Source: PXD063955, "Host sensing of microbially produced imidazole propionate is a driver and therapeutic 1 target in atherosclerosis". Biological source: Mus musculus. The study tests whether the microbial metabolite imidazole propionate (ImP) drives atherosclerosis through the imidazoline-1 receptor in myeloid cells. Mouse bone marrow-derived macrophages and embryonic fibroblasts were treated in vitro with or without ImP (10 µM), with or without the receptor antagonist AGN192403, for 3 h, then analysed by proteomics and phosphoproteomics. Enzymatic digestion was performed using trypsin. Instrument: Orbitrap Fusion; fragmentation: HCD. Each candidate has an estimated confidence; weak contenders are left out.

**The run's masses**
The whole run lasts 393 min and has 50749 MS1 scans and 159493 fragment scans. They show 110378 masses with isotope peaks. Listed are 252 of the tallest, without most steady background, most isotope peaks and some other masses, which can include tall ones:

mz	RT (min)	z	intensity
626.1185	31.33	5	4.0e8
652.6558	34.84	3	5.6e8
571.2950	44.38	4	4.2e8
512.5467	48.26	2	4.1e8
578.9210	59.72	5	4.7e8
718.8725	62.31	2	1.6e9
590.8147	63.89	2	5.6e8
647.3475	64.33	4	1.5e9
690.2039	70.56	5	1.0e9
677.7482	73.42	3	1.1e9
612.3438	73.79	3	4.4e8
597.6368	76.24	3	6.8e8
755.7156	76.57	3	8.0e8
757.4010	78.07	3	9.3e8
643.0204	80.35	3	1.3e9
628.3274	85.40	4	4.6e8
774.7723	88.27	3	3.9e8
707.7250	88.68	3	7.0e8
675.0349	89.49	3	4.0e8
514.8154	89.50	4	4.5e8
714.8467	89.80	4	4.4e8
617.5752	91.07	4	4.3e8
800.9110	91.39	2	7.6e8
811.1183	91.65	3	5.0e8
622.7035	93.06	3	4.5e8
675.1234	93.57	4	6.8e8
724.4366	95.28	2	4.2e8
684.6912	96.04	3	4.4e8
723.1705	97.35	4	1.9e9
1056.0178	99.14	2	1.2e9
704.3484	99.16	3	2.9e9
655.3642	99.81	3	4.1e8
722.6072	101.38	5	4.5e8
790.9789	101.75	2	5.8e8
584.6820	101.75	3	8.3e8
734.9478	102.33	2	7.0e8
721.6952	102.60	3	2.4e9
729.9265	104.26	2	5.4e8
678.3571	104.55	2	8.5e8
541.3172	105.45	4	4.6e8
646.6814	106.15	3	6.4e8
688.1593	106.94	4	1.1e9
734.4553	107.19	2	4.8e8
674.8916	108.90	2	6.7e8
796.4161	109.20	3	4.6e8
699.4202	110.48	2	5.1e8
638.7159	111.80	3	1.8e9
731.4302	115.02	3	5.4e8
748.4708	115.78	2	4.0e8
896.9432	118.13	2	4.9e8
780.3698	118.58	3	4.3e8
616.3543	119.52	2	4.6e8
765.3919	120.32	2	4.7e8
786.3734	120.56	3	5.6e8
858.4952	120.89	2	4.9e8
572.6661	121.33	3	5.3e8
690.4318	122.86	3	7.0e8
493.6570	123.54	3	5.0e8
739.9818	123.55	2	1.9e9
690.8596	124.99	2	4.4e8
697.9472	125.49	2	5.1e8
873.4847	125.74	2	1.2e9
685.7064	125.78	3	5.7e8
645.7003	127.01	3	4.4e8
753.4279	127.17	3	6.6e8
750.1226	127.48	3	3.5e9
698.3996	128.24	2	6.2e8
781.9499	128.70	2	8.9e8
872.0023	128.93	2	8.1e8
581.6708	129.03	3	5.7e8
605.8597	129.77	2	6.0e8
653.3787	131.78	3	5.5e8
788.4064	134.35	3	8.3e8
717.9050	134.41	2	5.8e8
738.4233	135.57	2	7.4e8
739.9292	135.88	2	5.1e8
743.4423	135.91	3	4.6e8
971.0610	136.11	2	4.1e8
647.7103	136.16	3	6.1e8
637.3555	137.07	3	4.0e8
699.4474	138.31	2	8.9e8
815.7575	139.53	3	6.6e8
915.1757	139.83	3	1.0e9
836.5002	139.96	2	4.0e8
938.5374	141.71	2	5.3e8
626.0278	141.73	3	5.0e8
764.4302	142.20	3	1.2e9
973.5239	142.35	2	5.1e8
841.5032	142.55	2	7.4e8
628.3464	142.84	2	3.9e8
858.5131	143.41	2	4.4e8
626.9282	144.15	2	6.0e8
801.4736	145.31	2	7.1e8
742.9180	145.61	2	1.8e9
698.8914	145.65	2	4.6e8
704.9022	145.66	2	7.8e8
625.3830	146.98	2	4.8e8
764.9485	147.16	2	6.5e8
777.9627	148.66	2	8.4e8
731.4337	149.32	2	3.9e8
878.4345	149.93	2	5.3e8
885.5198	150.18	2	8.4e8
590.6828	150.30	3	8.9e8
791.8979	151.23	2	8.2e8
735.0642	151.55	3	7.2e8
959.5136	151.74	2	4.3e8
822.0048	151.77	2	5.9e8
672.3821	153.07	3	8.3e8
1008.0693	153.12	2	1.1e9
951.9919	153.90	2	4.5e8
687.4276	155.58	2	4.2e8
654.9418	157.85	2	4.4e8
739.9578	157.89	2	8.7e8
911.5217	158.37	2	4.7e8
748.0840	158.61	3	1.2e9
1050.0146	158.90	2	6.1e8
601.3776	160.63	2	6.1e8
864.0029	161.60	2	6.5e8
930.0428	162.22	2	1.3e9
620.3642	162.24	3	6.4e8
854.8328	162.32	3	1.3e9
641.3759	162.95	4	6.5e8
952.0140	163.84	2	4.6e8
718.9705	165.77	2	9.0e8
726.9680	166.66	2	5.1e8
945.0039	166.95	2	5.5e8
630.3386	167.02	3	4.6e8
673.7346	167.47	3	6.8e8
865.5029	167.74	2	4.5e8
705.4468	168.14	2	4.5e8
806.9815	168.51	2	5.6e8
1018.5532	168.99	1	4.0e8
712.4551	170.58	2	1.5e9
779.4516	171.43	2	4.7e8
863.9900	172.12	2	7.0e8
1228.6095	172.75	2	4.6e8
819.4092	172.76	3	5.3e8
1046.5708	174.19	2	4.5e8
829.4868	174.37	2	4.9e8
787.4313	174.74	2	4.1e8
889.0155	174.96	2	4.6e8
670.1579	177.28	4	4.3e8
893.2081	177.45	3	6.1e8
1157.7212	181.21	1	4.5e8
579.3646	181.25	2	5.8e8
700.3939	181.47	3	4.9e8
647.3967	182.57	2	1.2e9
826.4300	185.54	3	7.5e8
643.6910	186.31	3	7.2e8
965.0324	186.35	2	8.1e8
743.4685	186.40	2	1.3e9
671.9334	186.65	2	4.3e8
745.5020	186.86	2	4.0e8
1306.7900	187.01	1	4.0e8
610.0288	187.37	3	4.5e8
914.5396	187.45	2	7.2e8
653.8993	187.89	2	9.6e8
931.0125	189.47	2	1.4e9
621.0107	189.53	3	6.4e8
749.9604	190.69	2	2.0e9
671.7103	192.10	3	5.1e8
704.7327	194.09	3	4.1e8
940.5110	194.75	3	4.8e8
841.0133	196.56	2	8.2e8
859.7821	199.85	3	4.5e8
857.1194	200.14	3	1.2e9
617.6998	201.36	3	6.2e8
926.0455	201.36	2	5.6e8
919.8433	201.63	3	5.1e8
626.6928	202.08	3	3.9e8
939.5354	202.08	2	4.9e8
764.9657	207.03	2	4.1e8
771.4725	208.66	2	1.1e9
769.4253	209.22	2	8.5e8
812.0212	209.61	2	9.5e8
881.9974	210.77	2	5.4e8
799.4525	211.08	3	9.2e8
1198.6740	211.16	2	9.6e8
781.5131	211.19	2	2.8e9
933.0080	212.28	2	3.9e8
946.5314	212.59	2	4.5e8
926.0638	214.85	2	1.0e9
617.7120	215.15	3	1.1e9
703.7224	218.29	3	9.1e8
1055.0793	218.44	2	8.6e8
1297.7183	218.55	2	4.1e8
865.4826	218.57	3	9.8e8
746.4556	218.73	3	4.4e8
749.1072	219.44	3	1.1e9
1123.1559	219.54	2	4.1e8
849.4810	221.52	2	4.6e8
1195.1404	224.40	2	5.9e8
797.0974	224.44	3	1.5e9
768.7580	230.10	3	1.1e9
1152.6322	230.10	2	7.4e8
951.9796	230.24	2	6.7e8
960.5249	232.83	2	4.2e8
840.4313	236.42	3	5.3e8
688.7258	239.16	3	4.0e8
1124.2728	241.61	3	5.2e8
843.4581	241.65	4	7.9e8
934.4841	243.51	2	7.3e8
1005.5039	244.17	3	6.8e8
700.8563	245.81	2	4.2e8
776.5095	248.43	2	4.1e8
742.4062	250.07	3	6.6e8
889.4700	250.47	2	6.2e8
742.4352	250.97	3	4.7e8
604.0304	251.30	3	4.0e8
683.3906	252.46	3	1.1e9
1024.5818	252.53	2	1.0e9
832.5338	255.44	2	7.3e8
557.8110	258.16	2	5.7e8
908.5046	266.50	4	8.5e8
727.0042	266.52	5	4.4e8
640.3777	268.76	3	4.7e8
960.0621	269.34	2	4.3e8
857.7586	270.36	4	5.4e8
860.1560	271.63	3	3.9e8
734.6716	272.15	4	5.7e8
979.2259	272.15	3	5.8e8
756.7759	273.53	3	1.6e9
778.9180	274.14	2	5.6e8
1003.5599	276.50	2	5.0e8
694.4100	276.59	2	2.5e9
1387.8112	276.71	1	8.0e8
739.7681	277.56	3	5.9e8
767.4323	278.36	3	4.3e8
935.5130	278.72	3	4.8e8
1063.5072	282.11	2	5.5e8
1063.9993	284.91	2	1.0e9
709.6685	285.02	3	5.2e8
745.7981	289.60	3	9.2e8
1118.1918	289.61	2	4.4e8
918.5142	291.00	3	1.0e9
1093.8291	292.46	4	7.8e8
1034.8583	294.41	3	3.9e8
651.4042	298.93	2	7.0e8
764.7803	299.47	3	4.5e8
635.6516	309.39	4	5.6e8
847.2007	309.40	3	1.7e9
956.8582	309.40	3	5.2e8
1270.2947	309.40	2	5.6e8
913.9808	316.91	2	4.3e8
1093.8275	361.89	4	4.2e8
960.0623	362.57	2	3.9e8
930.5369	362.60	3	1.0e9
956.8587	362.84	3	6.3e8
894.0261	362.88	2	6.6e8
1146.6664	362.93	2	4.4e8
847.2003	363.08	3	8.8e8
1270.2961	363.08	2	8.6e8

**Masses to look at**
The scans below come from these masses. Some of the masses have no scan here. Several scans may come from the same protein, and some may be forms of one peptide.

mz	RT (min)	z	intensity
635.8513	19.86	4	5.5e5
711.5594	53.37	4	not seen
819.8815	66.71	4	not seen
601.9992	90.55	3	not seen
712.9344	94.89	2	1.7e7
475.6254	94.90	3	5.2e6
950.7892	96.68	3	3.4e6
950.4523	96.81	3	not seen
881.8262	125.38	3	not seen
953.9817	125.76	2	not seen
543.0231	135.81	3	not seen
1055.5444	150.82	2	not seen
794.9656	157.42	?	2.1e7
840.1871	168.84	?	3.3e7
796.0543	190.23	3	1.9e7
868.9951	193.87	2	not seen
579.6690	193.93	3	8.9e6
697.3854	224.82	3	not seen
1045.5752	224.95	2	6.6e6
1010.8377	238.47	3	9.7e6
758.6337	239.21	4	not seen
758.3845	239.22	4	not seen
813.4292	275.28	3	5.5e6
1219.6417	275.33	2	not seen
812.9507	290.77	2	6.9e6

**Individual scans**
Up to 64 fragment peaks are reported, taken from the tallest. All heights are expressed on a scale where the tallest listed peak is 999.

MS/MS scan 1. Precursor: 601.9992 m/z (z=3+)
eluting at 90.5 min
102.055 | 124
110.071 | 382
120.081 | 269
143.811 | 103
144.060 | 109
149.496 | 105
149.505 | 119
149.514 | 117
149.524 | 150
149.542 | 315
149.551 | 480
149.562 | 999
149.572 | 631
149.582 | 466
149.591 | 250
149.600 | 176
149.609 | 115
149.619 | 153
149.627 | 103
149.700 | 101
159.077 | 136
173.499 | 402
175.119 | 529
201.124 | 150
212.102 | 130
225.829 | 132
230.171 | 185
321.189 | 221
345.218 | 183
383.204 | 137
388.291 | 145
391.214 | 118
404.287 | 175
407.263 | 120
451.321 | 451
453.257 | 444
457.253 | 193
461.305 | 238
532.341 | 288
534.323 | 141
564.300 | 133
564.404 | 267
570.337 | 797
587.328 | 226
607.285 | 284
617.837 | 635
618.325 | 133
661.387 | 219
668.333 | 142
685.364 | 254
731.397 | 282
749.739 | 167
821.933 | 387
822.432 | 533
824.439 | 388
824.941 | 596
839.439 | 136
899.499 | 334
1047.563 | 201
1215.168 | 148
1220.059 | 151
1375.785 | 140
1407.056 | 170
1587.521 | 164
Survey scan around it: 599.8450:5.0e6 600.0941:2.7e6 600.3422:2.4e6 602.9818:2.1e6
Candidates:
  [TMTpro]-LRDTDTLDLGGPAR [99%]
From: Pre-mRNA-splicing factor ATP-dependent RNA helicase DHX16 (Dhx16, Q921Y1)
Peak assignments: [(175.119, "y1+"), (212.102, "int. GGP"), (345.218, "b3++"), (383.204, "y4-NH3+"), (391.214, "y8-NH3++"), (453.257, "b5++"), (457.253, "y5+"), (570.337, "y6+"), (607.285, "y12-NH3++"), (617.837, "b8++"), (668.333, "y7-NH3+"), (685.364, "y7+"), (731.397, "b11++"), (899.499, "y9+")]

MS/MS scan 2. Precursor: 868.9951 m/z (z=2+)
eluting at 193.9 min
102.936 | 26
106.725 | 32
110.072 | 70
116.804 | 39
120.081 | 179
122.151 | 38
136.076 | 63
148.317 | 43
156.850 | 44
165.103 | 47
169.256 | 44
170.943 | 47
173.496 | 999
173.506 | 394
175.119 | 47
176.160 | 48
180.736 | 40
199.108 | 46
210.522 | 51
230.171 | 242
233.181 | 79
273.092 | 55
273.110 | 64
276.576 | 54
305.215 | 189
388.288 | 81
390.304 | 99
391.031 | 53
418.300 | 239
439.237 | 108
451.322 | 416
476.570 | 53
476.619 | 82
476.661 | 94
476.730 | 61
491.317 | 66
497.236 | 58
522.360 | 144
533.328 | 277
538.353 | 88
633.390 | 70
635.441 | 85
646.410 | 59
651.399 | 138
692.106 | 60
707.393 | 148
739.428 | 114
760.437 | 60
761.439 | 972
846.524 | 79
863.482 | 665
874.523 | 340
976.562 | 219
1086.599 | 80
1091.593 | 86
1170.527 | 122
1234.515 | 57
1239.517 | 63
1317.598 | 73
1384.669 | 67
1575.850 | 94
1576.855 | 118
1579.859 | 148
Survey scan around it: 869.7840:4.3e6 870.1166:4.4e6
Candidates:
  [TMTpro]-LDLDIPDEAK[TMTpro] [90%]
From: DLG associated protein 5 (Dlgap5, A0A0R4J0G7)
Peak assignments: [(305.215, "cleaved tag"), (390.304, "a1+"), (418.300, "b1+"), (451.322, "y1+"), (522.360, "y2+"), (533.328, "b2+"), (633.390, "y3-H2O+"), (646.410, "b3+"), (651.399, "y3+"), (761.439, "b4+"), (846.524, "a5+"), (863.482, "y5+"), (874.523, "b5+"), (976.562, "y6+"), (1086.599, "b7+"), (1091.593, "y7+")]

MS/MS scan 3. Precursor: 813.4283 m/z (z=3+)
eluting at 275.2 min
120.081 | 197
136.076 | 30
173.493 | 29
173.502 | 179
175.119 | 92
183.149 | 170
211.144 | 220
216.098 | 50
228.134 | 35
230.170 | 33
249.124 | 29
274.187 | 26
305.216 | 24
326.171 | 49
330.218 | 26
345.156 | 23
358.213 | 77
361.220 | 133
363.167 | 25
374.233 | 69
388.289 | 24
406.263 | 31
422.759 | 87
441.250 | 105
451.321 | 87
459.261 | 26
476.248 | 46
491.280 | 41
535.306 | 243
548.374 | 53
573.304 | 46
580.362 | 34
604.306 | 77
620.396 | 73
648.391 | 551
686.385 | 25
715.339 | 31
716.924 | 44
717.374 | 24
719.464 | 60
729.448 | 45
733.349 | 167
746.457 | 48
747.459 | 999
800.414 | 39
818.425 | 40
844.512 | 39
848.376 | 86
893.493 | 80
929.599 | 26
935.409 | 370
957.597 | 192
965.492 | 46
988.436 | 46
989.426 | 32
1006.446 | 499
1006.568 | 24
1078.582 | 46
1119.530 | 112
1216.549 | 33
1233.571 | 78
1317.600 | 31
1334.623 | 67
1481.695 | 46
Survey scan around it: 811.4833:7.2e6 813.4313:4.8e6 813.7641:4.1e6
Candidates:
  [TMTpro]-TEIVPLFTNLASDEQDSVR [99%]
From: Serine/threonine-protein phosphatase 2A 65 kDa regulatory subunit A beta isoform (Ppp2r1b, Q7TNP2)
Peak assignments: [(120.081, "Imm-F"), (175.119, "y1+"), (183.149, "int. PL-CO"), (211.144, "int. PL"), (216.098, "int. TN"), (228.134, "int. NL"), (249.124, "int. FT"), (274.187, "y2+"), (305.216, "cleaved tag"), (345.156, "int. FTN-H2O"), (358.213, "int. PLF"), (361.220, "y3+"), (363.167, "int. FTN"), (406.263, "b1+"), (459.261, "int. PLFT"), (476.248, "y4+"), (535.306, "b2+"), (573.304, "int. PLFTN"), (604.306, "y5+"), (620.396, "a3+"), (648.391, "b3+"), (686.385, "int. PLFTNL"), (715.339, "y6-H2O+"), (719.464, "a4+"), (729.448, "b4-H2O+"), (733.349, "y6+"), (747.459, "b4+"), (844.512, "b5+"), (848.376, "y7+"), (929.599, "a6+"), (935.409, "y8+"), (957.597, "b6+"), (988.436, "y9-H2O+"), (989.426, "y9-NH3+"), (1006.446, "y9+"), (1119.530, "y10+"), (1216.549, "y11-NH3+"), (1233.571, "y11+"), (1317.600, "y12-NH3+"), (1334.623, "y12+"), (1481.695, "y13+")]

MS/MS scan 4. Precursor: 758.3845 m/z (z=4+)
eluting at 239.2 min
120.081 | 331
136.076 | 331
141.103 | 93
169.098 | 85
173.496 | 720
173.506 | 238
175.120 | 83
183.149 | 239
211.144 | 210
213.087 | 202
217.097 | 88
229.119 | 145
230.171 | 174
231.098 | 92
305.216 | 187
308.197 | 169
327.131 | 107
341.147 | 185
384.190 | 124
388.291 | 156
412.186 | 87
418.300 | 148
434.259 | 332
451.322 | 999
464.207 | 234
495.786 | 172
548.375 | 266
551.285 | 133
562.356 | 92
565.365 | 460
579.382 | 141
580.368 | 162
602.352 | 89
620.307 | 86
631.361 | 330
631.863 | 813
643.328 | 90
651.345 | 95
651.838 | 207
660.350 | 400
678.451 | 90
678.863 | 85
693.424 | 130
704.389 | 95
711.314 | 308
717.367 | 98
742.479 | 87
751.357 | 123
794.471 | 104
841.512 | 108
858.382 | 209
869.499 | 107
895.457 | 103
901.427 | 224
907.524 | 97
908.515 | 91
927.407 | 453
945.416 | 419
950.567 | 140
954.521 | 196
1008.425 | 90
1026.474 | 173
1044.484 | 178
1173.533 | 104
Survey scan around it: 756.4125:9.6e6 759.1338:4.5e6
Candidates:
  [TMTpro]-MDC[Carbamidomethyl]FSVETNLPLPAGDANTNQK[TMTpro] [99%]
From: DLG associated protein 5 (Dlgap5, A0A0R4J0G7)
Peak assignments: [(120.081, "Imm-F"), (305.216, "cleaved tag"), (308.197, "int. PLP"), (341.147, "int. PAGD"), (412.186, "int. PAGDA"), (451.322, "y1+"), (551.285, "b2+"), (562.356, "y2-NH3+"), (579.382, "y2+"), (651.345, "y10-H2O++"), (651.838, "y10-NH3++"), (660.350, "y10++"), (693.424, "y3+"), (711.314, "b3+"), (794.471, "y4+"), (858.382, "b4+"), (908.515, "y5+"), (927.407, "b5-H2O+"), (945.416, "b5+"), (1026.474, "b6-H2O+"), (1044.484, "b6+"), (1173.533, "b7+")]

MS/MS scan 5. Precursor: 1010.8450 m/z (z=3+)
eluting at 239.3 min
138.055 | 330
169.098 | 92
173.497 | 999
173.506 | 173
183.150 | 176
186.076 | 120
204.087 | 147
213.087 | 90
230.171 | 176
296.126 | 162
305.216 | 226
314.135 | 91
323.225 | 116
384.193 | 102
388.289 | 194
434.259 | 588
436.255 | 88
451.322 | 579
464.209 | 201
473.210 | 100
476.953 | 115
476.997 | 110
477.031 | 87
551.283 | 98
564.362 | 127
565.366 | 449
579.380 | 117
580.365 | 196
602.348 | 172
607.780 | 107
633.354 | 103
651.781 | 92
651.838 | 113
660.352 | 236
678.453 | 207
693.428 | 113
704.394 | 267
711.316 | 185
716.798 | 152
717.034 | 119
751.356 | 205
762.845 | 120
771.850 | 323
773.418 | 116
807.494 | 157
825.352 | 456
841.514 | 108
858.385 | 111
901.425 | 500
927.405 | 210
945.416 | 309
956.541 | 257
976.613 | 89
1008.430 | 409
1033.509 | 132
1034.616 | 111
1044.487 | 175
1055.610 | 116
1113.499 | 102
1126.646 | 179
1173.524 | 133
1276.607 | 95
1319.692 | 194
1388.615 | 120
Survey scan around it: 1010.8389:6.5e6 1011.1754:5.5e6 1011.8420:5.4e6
The same neutral mass as scan 4, in a different charge state and at about the same time. The peaks in common include that scan's b4+, b5+, b6+, b7+, y1+, y2+, y3+ and y10++.
Candidates:
  [TMTpro]-MDC[Carbamidomethyl]FSVETNLPLPAGDANTNQK[TMTpro] [99%]
From: DLG associated protein 5 (Dlgap5, A0A0R4J0G7)
Peak assignments: [(305.216, "cleaved tag"), (436.255, "b1+"), (451.322, "y1+"), (551.283, "b2+"), (579.380, "y2+"), (651.838, "y10-NH3++"), (660.352, "y10++"), (693.428, "y3+"), (711.316, "b3+"), (858.385, "b4+"), (927.405, "b5-H2O+"), (945.416, "b5+"), (1044.487, "b6+"), (1173.524, "b7+"), (1319.692, "y10+"), (1388.615, "b9+")]

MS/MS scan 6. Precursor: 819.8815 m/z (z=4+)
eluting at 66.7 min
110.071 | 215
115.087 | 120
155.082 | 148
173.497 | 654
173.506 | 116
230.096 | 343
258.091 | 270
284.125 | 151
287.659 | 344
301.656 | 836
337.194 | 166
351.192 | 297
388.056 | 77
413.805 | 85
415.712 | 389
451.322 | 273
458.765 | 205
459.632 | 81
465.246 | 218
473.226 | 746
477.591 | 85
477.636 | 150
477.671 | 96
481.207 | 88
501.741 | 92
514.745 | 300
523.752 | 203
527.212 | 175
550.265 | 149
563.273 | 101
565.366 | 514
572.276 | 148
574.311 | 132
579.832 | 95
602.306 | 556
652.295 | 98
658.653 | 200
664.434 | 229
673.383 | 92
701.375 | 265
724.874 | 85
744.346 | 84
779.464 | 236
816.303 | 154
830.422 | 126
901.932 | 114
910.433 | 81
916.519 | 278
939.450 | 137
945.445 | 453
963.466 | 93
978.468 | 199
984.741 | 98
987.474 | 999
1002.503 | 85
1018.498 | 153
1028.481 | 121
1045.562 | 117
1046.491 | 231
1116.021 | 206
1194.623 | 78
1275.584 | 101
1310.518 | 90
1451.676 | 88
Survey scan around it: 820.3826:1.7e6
Candidates:
  [TMTpro]-C[Carbamidomethyl]HVEDTPC[Carbamidomethyl]PGEQDSSDIEHDVNK[TMTpro] [99%]
From: DLG associated protein 5 (Dlgap5, A0A0R4J0G7)
Peak assignments: [(110.071, "Imm-H"), (155.082, "int. PG"), (230.096, "int. PC[Carbamidomethyl]-CO"), (258.091, "int. PC[Carbamidomethyl]"), (284.125, "int. PGE"), (301.656, "b2++"), (351.192, "b3++"), (415.712, "b4++"), (451.322, "y1+"), (458.765, "y5++"), (465.246, "b1+"), (473.226, "b5++"), (481.207, "int. HVED"), (514.745, "b6-H2O++"), (523.752, "b6++"), (527.212, "int. PGEQD"), (563.273, "b7-H2O++"), (565.366, "y2+"), (572.276, "b7++"), (574.311, "a2+"), (579.832, "y7++"), (602.306, "b2+"), (652.295, "b8++"), (658.653, "y15+++"), (664.434, "y3+"), (673.383, "a3+"), (701.375, "b3+"), (744.346, "y17+++"), (779.464, "y4+"), (830.422, "b4+"), (901.932, "y13-NH3++"), (910.433, "y13++"), (916.519, "y5+"), (945.445, "b5+"), (978.468, "y15-H2O++"), (987.474, "y15++"), (1018.498, "a6+"), (1028.481, "b6-H2O+"), (1045.562, "y6+"), (1046.491, "b6+"), (1116.021, "y17++")]

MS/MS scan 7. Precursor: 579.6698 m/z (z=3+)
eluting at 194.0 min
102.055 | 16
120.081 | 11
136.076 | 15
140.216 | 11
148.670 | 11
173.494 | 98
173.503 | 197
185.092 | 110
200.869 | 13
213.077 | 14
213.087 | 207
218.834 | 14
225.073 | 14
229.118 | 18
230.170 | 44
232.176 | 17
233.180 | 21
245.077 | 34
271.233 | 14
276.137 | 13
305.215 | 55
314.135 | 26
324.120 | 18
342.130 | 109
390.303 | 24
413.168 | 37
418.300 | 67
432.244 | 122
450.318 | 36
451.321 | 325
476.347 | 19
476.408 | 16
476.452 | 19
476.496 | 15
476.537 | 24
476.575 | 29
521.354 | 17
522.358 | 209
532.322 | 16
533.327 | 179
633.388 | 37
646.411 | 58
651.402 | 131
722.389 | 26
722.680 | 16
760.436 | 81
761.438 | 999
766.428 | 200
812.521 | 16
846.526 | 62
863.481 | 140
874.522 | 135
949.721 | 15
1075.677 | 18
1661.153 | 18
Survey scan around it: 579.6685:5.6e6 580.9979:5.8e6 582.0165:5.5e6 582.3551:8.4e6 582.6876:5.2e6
Same neutral mass as scan 2, at another charge and at about the same time. Recurring here: scan 2's b2+, b3+, b4+, b5+, y1+, y2+, y3+ and y5+.
Candidates:
  [TMTpro]-LDLDIPDEAK[TMTpro] [99%]
From: DLG associated protein 5 (Dlgap5, A0A0R4J0G7)
Peak assignments: [(102.055, "Imm-E"), (185.092, "int. PD-CO"), (213.087, "int. PD"), (229.118, "int. DL"), (245.077, "int. DE"), (305.215, "cleaved tag"), (324.120, "int. PDE-H2O"), (342.130, "int. PDE"), (390.303, "a1+"), (413.168, "int. PDEA"), (418.300, "b1+"), (432.244, "y5++"), (451.321, "y1+"), (522.358, "y2+"), (533.327, "b2+"), (633.388, "y3-H2O+"), (646.411, "b3+"), (651.402, "y3+"), (761.438, "b4+"), (766.428, "y4+"), (846.526, "a5+"), (863.481, "y5+"), (874.522, "b5+")]

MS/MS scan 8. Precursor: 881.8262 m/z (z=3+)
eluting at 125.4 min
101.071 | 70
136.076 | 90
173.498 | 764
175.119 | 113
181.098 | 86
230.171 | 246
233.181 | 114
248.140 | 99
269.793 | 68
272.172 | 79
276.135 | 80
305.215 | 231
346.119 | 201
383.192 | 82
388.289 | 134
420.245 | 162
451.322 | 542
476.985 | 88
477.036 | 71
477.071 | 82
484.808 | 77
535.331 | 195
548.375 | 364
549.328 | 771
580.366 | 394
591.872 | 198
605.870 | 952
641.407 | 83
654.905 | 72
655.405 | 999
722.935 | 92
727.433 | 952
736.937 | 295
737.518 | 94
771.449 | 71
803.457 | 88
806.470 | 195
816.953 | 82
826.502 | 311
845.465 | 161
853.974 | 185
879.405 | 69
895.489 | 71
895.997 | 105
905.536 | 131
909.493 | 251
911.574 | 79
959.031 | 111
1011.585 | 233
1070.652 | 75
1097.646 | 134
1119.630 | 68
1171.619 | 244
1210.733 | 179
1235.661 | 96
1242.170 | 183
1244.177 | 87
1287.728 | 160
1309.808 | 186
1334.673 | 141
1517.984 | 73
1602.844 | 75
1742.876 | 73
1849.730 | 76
Candidates:
  [TMTpro]-K[TMTpro]SSGEIVYC[Carbamidomethyl]GQVFEK[TMTpro] [99%]
From: Large ribosomal subunit protein eL20 (Rpl18a, P62717)
Peak assignments: [(101.071, "Imm-Q"), (136.076, "Imm-Y"), (305.215, "cleaved tag"), (346.119, "int. C[Carbamidomethyl]GQ"), (451.322, "y1+"), (484.808, "b4++"), (549.328, "b5++"), (580.366, "y2+"), (605.870, "b6++"), (655.405, "b7++"), (727.433, "y3+"), (736.937, "b8++"), (737.518, "b1+"), (816.953, "b9++"), (826.502, "y4+"), (845.465, "b10++"), (909.493, "b11++"), (959.031, "b12++"), (1011.585, "y6+"), (1097.646, "b5+"), (1171.619, "y7+"), (1210.733, "b6+"), (1309.808, "b7+"), (1334.673, "y8+")]

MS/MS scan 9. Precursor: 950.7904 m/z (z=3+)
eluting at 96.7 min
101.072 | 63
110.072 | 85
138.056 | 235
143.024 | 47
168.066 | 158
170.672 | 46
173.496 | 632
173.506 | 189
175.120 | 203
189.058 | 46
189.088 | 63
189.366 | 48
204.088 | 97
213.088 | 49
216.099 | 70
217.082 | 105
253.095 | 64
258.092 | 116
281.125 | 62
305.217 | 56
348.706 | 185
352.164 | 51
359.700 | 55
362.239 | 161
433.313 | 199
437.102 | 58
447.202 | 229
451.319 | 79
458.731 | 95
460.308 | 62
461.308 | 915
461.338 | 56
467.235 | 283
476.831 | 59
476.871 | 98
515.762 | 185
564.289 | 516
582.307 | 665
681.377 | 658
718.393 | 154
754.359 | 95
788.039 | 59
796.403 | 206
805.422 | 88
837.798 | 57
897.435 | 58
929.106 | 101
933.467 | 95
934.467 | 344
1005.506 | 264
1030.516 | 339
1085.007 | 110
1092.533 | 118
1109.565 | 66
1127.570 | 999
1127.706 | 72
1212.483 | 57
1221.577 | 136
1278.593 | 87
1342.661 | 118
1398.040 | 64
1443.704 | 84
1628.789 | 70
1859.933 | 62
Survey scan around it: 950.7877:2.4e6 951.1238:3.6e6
Candidates:
  [TMTpro]-GVPC[Carbamidomethyl]SEASEGQTSQPPHDVPYFR selected as M+1 [99%]
From: DLG associated protein 5 (Dlgap5, A0A0R4J0G7)
Peak assignments: [(101.072, "Imm-Q"), (110.072, "Imm-H"), (175.120, "y1+"), (189.088, "int. TS"), (216.099, "int. SQ"), (217.082, "int. SE"), (253.095, "int. HD"), (258.092, "int. PC[Carbamidomethyl]"), (305.217, "cleaved tag"), (352.164, "int. HDV"), (362.239, "b1+"), (433.313, "a2+"), (447.202, "int. PPHD"), (461.308, "b2+"), (467.235, "y7++"), (515.762, "y8++"), (564.289, "y9++"), (582.307, "y4+"), (681.377, "y5+"), (718.393, "b4+"), (796.403, "y6+"), (805.422, "b5+"), (933.467, "y7+"), (934.467, "b6+"), (1005.506, "b7+"), (1030.516, "y8+"), (1085.007, "b18++"), (1092.533, "b8+"), (1109.565, "y9-H2O+"), (1127.570, "y9+"), (1221.577, "b9+"), (1278.593, "b10+"), (1342.661, "y11+"), (1443.704, "y12+"), (1628.789, "y14+")]

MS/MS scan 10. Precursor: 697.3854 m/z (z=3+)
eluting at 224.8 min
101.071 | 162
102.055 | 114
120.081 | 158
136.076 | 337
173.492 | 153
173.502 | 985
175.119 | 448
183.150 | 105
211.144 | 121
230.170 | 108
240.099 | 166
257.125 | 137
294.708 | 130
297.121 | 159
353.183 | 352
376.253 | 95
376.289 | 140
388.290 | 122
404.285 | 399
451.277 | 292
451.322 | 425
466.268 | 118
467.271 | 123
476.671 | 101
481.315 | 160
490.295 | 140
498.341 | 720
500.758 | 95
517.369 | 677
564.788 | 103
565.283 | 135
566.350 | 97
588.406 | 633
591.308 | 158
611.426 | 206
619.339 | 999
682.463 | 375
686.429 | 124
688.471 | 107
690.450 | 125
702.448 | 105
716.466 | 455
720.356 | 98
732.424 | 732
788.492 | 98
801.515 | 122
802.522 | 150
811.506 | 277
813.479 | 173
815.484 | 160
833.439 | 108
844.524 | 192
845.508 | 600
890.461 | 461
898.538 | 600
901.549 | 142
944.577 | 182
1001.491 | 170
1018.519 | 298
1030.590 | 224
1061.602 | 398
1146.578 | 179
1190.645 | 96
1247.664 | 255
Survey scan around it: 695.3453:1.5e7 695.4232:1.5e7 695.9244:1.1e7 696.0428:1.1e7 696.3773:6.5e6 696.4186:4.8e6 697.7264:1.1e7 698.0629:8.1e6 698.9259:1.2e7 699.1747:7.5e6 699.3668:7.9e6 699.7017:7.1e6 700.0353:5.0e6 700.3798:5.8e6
Candidates:
  [TMTpro]-ANEILVQQGLESLTDR [99%]
From: DLG associated protein 5 (Dlgap5, A0A0R4J0G7)
Peak assignments: [(101.071, "Imm-Q"), (102.055, "Imm-E"), (175.119, "y1+"), (376.253, "b1+"), (490.295, "b2+"), (500.758, "y9-H2O++"), (564.788, "y10-H2O++"), (565.283, "y10-NH3++"), (591.308, "y5+"), (619.339, "b3+"), (720.356, "y6+"), (732.424, "b4+"), (833.439, "y7+"), (845.508, "b5+"), (890.461, "y8+"), (944.577, "b6+"), (1001.491, "y9-NH3+"), (1018.519, "y9+"), (1146.578, "y10+")]
Further peaks fit a co-eluting peptide: [TMTpro]-VLAQQGEYSEAIPILR/3 at m/z 697.73, with y4+ 498.341, b2+ 517.369, b3+ 588.406, y5+ 611.426, y6+ 682.463, b4+ 716.466, y7+ 811.506, b5+ 844.524, y8+ 898.538, b6+ 901.549, b7+ 1030.590, y9+ 1061.602, y10+ 1190.645, y11+ 1247.664

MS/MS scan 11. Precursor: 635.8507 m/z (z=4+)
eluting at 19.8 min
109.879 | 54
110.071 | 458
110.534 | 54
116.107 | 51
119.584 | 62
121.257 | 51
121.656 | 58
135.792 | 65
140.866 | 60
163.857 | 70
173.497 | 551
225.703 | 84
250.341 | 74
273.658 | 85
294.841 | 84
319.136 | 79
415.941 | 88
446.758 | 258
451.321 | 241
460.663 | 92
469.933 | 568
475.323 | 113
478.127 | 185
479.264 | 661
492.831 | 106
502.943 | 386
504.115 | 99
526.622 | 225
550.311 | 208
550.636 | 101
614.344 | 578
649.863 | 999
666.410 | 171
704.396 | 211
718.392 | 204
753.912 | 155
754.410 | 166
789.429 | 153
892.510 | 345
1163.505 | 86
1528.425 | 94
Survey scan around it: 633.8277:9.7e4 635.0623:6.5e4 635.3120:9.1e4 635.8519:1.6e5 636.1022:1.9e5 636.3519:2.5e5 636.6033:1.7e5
Candidates:
  [TMTpro]-GRPQQEVQAHAAAPENTK[TMTpro] [99%]
From: DLG associated protein 5 (Dlgap5, A0A0R4J0G7)
Peak assignments: [(110.071, "Imm-H"), (446.758, "y5++"), (451.321, "y1+"), (479.264, "b10+++"), (502.943, "b11+++"), (526.622, "b12+++"), (550.311, "b7++"), (614.344, "b8++"), (649.863, "b9++"), (666.410, "y3+"), (718.392, "b10++"), (753.912, "b11++"), (754.410, "b11++ 13C"), (789.429, "b12++"), (892.510, "y5+")]

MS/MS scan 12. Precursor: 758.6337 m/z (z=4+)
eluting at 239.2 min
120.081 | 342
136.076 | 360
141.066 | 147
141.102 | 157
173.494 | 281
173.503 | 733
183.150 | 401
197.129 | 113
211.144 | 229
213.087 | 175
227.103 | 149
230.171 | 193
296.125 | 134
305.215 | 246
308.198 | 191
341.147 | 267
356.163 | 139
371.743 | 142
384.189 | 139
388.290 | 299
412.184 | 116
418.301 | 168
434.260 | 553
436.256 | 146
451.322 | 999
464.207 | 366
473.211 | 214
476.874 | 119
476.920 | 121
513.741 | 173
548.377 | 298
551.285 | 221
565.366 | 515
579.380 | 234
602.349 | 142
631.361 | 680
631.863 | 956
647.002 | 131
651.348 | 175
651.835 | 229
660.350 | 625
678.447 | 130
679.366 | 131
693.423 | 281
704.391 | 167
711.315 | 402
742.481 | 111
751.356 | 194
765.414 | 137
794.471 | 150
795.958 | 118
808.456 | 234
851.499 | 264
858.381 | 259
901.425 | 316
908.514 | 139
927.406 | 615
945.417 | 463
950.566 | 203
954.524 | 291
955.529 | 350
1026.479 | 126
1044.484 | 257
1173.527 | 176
Candidates:
  [TMTpro]-MDC[Carbamidomethyl]FSVETNLPLPAGDANTNQK[TMTpro] selected as M+1 [85%]
  [TMTpro]-MDC[Carbamidomethyl]FSVETN[Deamidated]LPLPAGDANTNQK[TMTpro] [10%]
Deamidation and a 13C precursor both add about 1 Da.
From: DLG associated protein 5 (Dlgap5, A0A0R4J0G7)
Peak assignments under the best match: [(120.081, "Imm-F"), (305.215, "cleaved tag"), (308.198, "int. PLP"), (341.147, "int. PAGD"), (412.184, "int. PAGDA"), (436.256, "b1+"), (451.322, "y1+"), (551.285, "b2+"), (579.380, "y2+"), (651.348, "y10-H2O++"), (651.835, "y10-NH3++"), (660.350, "y10++"), (693.423, "y3+"), (711.315, "b3+"), (765.414, "y12++"), (794.471, "y4+"), (858.381, "b4+"), (908.514, "y5+"), (927.406, "b5-H2O+"), (945.417, "b5+"), (1026.479, "b6-H2O+"), (1044.484, "b6+"), (1173.527, "b7+")]

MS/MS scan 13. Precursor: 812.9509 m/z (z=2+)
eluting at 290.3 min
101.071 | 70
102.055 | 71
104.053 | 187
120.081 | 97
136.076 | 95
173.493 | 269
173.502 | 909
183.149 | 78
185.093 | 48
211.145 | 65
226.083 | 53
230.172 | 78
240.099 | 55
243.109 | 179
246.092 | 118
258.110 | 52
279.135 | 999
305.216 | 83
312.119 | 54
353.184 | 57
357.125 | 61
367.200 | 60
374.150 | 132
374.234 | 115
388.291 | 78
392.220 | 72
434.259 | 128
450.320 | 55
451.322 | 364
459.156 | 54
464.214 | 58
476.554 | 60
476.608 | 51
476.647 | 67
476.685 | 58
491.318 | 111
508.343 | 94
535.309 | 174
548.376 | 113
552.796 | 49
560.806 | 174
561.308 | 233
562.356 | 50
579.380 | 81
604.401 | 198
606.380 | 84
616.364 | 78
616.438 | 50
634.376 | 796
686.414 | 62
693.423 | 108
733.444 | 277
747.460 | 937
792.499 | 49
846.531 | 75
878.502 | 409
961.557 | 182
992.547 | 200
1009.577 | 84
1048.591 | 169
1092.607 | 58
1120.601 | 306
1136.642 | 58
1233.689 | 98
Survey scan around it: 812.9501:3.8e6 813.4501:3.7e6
Candidates:
  [TMTpro]-ETVIMNQILPY [99%]
From: Serine/threonine-protein phosphatase 2A 65 kDa regulatory subunit A beta isoform (Ppp2r1b, Q7TNP2)
Peak assignments: [(101.071, "Imm-Q"), (102.055, "Imm-E"), (104.053, "Imm-M"), (136.076, "Imm-Y"), (183.149, "int. LP-CO"), (211.145, "int. LP"), (243.109, "int. NQ"), (246.092, "int. MN"), (279.135, "y2+"), (305.216, "cleaved tag"), (374.150, "int. MNQ"), (392.220, "y3+"), (434.259, "b1+"), (535.309, "b2+"), (606.380, "a3+"), (616.364, "b3-H2O+"), (634.376, "b3+"), (747.460, "b4+"), (878.502, "b5+"), (992.547, "b6+"), (1092.607, "a7+"), (1120.601, "b7+"), (1233.689, "b8+")]

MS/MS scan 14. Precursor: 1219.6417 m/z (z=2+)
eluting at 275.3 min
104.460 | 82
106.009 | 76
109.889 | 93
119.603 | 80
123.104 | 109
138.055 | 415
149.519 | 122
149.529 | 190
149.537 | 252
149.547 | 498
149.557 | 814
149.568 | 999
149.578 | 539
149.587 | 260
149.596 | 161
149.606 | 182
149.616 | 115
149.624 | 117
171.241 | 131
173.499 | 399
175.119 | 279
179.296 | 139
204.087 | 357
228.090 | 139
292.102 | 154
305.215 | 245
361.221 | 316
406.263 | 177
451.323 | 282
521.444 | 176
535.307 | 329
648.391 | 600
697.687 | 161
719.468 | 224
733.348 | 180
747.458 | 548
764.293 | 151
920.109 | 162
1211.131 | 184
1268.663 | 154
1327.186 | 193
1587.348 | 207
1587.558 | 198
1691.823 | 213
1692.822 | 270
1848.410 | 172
The same neutral mass as scan 3, in a different charge state and at about the same time. Recurring here: that scan's b1+, b2+, b3+, b4+, y1+, y3+ and y6+.
Candidates:
  [TMTpro]-TEIVPLFTNLASDEQDSVR [90%]
From: Serine/threonine-protein phosphatase 2A 65 kDa regulatory subunit A beta isoform (Ppp2r1b, Q7TNP2)
Peak assignments: [(175.119, "y1+"), (305.215, "cleaved tag"), (361.221, "y3+"), (406.263, "b1+"), (535.307, "b2+"), (648.391, "b3+"), (719.468, "a4+"), (733.348, "y6+"), (747.458, "b4+"), (1211.131, "precursor-NH3++"), (1691.823, "y15+"), (1692.822, "y15+ 13C")]

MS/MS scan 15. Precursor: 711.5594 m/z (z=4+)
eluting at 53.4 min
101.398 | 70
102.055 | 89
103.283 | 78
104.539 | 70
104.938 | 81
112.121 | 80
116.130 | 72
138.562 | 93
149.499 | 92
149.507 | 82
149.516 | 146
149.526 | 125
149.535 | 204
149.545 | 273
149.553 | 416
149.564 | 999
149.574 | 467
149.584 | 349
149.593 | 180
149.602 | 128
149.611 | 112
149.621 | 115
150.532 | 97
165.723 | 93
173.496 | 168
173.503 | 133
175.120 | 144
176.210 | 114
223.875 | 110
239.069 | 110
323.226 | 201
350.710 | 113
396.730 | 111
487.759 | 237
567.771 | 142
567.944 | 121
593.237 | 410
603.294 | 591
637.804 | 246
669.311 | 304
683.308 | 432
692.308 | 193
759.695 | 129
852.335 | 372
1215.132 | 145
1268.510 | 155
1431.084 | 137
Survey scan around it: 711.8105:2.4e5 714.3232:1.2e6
Candidates:
  [TMTpro]-C[Carbamidomethyl]LSTHAC[Carbamidomethyl]AC[Carbamidomethyl]PLTDAEC[Carbamidomethyl]VEC[Carbamidomethyl]ER [90%]
From: Zinc finger protein 330 (Znf330, Q922H9)
Peak assignments: [(102.055, "Imm-E"), (175.120, "y1+"), (487.759, "b6++"), (567.771, "b7++"), (593.237, "y4+"), (603.294, "b8++"), (683.308, "b9++"), (692.308, "y5+"), (852.335, "y6+"), (1268.510, "y10+")]

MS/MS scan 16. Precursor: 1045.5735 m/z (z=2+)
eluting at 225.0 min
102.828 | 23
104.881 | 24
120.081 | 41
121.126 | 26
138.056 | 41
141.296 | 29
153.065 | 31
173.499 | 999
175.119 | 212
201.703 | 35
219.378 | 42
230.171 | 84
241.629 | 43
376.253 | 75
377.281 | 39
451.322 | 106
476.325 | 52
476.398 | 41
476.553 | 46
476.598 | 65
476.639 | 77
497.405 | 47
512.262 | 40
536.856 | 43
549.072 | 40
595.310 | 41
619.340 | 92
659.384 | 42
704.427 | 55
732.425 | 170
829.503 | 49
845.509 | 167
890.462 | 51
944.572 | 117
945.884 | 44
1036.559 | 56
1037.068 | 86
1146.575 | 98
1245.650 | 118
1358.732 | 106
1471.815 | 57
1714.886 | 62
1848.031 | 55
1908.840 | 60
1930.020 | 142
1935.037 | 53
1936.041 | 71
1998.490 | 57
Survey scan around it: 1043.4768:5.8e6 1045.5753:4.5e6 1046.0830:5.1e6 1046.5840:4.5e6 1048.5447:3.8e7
Same neutral mass as scan 10, in a different charge state and at about the same time. Shared peaks include scan 10's b1+, b3+, b4+, b5+, b6+, y1+, y8+ and y10+.
Candidates:
  [TMTpro]-ANEILVQQGLESLTDR [90%]
From: DLG associated protein 5 (Dlgap5, A0A0R4J0G7)
Peak assignments: [(175.119, "y1+"), (376.253, "b1+"), (619.340, "b3+"), (704.427, "a4+"), (732.425, "b4+"), (845.509, "b5+"), (890.462, "y8+"), (944.572, "b6+"), (1037.068, "precursor-NH3++"), (1146.575, "y10+"), (1245.650, "y11+"), (1358.732, "y12+"), (1471.815, "y13+")]

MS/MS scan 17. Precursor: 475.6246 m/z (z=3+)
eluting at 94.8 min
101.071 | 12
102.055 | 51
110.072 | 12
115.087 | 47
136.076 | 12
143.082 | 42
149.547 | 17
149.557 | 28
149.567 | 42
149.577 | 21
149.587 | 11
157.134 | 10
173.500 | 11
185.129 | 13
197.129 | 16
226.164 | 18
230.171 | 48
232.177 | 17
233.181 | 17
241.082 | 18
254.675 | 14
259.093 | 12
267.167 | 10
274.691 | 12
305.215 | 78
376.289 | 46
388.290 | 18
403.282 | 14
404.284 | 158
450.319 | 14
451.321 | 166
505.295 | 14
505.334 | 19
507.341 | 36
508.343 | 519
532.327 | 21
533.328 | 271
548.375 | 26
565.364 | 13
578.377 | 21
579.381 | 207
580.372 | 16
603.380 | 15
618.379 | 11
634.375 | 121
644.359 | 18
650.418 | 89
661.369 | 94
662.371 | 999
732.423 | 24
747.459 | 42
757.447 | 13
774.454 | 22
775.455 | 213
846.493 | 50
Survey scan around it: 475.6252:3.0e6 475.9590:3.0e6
Candidates:
  [TMTpro]-VEEIAAGK[TMTpro] [99%]
From: Large ribosomal subunit protein eL20 (Rpl18a, P62717)
Peak assignments: [(102.055, "Imm-E"), (115.087, "int. AA-CO"), (143.082, "int. AA"), (157.134, "int. IA-CO"), (185.129, "int. IA"), (226.164, "y1++"), (241.082, "int. EE-H2O"), (254.675, "y2++"), (259.093, "int. EE"), (305.215, "cleaved tag"), (376.289, "a1+"), (404.284, "b1+"), (451.321, "y1+"), (505.334, "a2+"), (508.343, "y2+"), (533.328, "b2+"), (579.381, "y3+"), (634.375, "a3+"), (644.359, "b3-H2O+"), (650.418, "y4+"), (662.371, "b3+"), (747.459, "a4+"), (757.447, "b4-H2O+"), (775.455, "b4+"), (846.493, "b5+")]

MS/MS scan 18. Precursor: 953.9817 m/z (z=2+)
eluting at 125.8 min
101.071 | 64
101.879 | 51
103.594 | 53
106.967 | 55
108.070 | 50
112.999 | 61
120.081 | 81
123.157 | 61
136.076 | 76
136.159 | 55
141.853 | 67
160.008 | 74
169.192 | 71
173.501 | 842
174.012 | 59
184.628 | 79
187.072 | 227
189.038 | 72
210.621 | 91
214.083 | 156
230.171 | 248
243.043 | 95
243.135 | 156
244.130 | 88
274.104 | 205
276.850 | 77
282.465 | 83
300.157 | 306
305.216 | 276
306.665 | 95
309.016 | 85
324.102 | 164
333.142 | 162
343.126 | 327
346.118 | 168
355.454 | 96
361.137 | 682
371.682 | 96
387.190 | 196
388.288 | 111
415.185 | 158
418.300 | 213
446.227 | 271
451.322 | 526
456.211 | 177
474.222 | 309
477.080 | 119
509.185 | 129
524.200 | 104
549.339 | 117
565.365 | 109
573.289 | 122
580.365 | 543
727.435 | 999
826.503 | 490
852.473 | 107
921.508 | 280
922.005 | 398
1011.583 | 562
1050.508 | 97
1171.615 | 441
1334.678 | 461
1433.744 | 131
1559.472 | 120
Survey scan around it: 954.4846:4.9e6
Relative to scan 8, this peptide measures about 736.51 Da lighter. The peaks in common include that scan's y1+, y2+, y3+, y4+, y6+, y7+ and y8+. Moved by the same mass: that scan's b5+ to 361.137 (b4+ here), b6+ to 474.222 (b5+ here), b7+ to 573.289 (b6+ here).
Candidates:
  SSGEIVYC[Carbamidomethyl]GQVFEK[TMTpro] [99%]
From: Large ribosomal subunit protein eL20 (Rpl18a, P62717)
Peak assignments: [(101.071, "Imm-Q"), (120.081, "Imm-F"), (136.076, "Imm-Y"), (187.072, "int. GE"), (214.083, "b3-H2O+"), (243.135, "int. EI"), (274.104, "int. SGE"), (300.157, "int. GEI"), (305.216, "cleaved tag"), (324.102, "int. YC[Carbamidomethyl]"), (333.142, "a4+"), (343.126, "b4-H2O+"), (346.118, "int. C[Carbamidomethyl]GQ"), (361.137, "b4+"), (387.190, "int. SGEI"), (446.227, "a5+"), (451.322, "y1+"), (456.211, "b5-H2O+"), (474.222, "b5+"), (509.185, "int. YC[Carbamidomethyl]GQ"), (573.289, "b6+"), (580.365, "y2+"), (727.435, "y3+"), (826.503, "y4+"), (1011.583, "y6+"), (1171.615, "y7+"), (1334.678, "y8+"), (1433.744, "y9+")]

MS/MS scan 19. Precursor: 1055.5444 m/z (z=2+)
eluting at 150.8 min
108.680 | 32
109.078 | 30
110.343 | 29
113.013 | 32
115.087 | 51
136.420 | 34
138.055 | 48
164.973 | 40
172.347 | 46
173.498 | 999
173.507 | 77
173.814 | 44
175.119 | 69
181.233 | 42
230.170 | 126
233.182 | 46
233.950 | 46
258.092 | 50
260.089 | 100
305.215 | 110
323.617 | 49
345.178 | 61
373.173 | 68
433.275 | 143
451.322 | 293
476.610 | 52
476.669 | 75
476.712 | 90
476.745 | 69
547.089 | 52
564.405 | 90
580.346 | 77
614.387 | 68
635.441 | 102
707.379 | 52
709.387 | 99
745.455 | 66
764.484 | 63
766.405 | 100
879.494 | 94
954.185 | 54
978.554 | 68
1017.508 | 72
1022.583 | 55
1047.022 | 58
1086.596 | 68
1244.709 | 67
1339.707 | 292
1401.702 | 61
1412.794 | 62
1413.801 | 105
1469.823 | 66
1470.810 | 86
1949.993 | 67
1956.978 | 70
Candidates:
  [TMTpro]-QFEGLVDNC[Carbamidomethyl]EYK[TMTpro] [99%]
From: DLG associated protein 5 (Dlgap5, A0A0R4J0G7)
Peak assignments: [(305.215, "cleaved tag"), (433.275, "b1+"), (451.322, "y1+"), (580.346, "b2+"), (614.387, "y2+"), (709.387, "b3+"), (766.405, "b4+"), (879.494, "b5+"), (978.554, "b6+"), (1017.508, "y5+"), (1047.022, "precursor-NH3++"), (1401.702, "y9+")]

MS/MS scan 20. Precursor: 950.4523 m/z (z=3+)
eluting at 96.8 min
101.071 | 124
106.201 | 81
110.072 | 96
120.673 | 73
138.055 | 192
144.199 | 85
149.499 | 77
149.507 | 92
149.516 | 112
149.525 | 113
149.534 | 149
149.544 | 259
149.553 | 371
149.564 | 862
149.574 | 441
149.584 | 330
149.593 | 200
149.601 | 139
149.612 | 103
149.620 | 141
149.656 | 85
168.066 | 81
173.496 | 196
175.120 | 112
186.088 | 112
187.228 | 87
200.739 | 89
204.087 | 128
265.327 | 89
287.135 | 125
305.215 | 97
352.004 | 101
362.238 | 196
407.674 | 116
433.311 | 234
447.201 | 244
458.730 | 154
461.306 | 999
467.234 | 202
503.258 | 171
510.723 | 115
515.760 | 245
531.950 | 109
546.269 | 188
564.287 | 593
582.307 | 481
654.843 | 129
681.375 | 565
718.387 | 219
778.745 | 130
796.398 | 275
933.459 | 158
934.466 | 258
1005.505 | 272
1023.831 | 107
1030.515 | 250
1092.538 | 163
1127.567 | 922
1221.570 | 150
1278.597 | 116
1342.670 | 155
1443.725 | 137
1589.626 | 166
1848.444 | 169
Candidates:
  [TMTpro]-GVPC[Carbamidomethyl]SEASEGQTSQPPHDVPYFR [99%]
From: DLG associated protein 5 (Dlgap5, A0A0R4J0G7)
Peak assignments: [(101.071, "Imm-Q"), (110.072, "Imm-H"), (175.120, "y1+"), (186.088, "int. GQ"), (287.135, "int. GQT"), (305.215, "cleaved tag"), (362.238, "b1+"), (433.311, "a2+"), (447.201, "int. PPHD"), (461.306, "b2+"), (467.234, "y7++"), (515.760, "y8++"), (546.269, "int. PPHDV"), (564.287, "y9++"), (582.307, "y4+"), (681.375, "y5+"), (718.387, "b4+"), (796.398, "y6+"), (933.459, "y7+"), (934.466, "b6+"), (1005.505, "b7+"), (1030.515, "y8+"), (1092.538, "b8+"), (1127.567, "y9+"), (1221.570, "b9+"), (1278.597, "b10+"), (1342.670, "y11+"), (1443.725, "y12+")]

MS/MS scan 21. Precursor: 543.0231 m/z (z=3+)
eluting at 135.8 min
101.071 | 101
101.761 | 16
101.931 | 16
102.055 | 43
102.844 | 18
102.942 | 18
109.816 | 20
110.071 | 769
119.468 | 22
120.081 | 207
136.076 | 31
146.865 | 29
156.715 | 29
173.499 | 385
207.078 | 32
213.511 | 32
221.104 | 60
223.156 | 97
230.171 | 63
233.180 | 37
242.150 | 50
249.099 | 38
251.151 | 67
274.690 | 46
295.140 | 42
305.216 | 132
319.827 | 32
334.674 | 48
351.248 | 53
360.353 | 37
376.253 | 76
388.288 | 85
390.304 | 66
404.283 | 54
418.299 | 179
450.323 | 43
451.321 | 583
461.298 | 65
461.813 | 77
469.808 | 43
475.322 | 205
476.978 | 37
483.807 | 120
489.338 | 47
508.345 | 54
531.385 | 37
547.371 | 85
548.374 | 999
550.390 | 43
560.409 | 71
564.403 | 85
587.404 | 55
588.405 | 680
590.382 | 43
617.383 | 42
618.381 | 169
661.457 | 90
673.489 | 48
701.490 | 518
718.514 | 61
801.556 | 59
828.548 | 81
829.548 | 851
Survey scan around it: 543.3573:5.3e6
Candidates:
  [TMTpro]-IGLIQHLPK[TMTpro] [99%]
From: RING finger protein 11 (Rnf11, Q9QYK7)
Peak assignments: [(101.071, "Imm-Q"), (110.071, "Imm-H"), (223.156, "int. HL-CO"), (242.150, "int. IQ"), (251.151, "int. HL"), (274.690, "y2++"), (305.216, "cleaved tag"), (390.304, "a1+"), (418.299, "b1+"), (451.321, "y1+"), (475.322, "b2+"), (483.807, "b6++"), (548.374, "y2+"), (560.409, "a3+"), (588.405, "b3+"), (661.457, "y3+"), (701.490, "b4+"), (801.556, "a5+"), (829.548, "b5+")]

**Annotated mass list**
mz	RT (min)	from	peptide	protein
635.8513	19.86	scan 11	[TMTpro]-GRPQQEVQAHAAAPENTK[TMTpro]	Dlgap5
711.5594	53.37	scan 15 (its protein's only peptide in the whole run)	[TMTpro]-C[Carbamidomethyl]LSTHAC[Carbamidomethyl]AC[Carbamidomethyl]PLTDAEC[Carbamidomethyl]VEC[Carbamidomethyl]ER	Znf330 (rests on one peptide)
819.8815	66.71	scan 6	[TMTpro]-C[Carbamidomethyl]HVEDTPC[Carbamidomethyl]PGEQDSSDIEHDVNK[TMTpro]	Dlgap5
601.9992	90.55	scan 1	[TMTpro]-LRDTDTLDLGGPAR	Dhx16
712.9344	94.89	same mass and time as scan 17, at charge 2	[TMTpro]-VEEIAAGK[TMTpro]	Rpl18a
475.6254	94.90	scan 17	[TMTpro]-VEEIAAGK[TMTpro]	Rpl18a
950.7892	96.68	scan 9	[TMTpro]-GVPC[Carbamidomethyl]SEASEGQTSQPPHDVPYFR selected as M+1	Dlgap5
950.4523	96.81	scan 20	[TMTpro]-GVPC[Carbamidomethyl]SEASEGQTSQPPHDVPYFR	Dlgap5
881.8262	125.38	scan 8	[TMTpro]-K[TMTpro]SSGEIVYC[Carbamidomethyl]GQVFEK[TMTpro]	Rpl18a
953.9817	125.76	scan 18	SSGEIVYC[Carbamidomethyl]GQVFEK[TMTpro]	Rpl18a
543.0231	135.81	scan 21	[TMTpro]-IGLIQHLPK[TMTpro]	Rnf11
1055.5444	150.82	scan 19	[TMTpro]-QFEGLVDNC[Carbamidomethyl]EYK[TMTpro]	Dlgap5
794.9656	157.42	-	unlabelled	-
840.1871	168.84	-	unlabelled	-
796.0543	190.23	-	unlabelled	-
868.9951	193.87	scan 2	[TMTpro]-LDLDIPDEAK[TMTpro]	Dlgap5
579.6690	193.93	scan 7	[TMTpro]-LDLDIPDEAK[TMTpro]	Dlgap5
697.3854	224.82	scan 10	[TMTpro]-ANEILVQQGLESLTDR	Dlgap5
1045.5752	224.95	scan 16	[TMTpro]-ANEILVQQGLESLTDR	Dlgap5
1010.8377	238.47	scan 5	[TMTpro]-MDC[Carbamidomethyl]FSVETNLPLPAGDANTNQK[TMTpro]	Dlgap5
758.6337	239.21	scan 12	[TMTpro]-MDC[Carbamidomethyl]FSVETNLPLPAGDANTNQK[TMTpro] selected as M+1	Dlgap5
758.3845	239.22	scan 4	[TMTpro]-MDC[Carbamidomethyl]FSVETNLPLPAGDANTNQK[TMTpro]	Dlgap5
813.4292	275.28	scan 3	[TMTpro]-TEIVPLFTNLASDEQDSVR	Ppp2r1b
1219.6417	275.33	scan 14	[TMTpro]-TEIVPLFTNLASDEQDSVR	Ppp2r1b
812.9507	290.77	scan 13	[TMTpro]-ETVIMNQILPY	Ppp2r1b

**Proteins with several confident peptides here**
- Scans 2, 4, 5, 6, 7, 9, 10, 11, 12, 16, 19 and 20: 7 peptides of DLG associated protein 5 (Dlgap5, A0A0R4J0G7). These scans cover residues 358-373, 396-418, 439-448, 468-479, 565-582, 666-688 and 693-714 of its 808 residues.
- Scans 3, 13 and 14: 2 peptides of Serine/threonine-protein phosphatase 2A 65 kDa regulatory subunit A beta isoform (Ppp2r1b, Q7TNP2). These scans cover residues 215-233 and 331-341 of its 601 residues.
- Scans 8, 17 and 18: 3 peptides of Large ribosomal subunit protein eL20 (Rpl18a, P62717). These scans cover residues 56-70 and 129-136 of its 176 residues.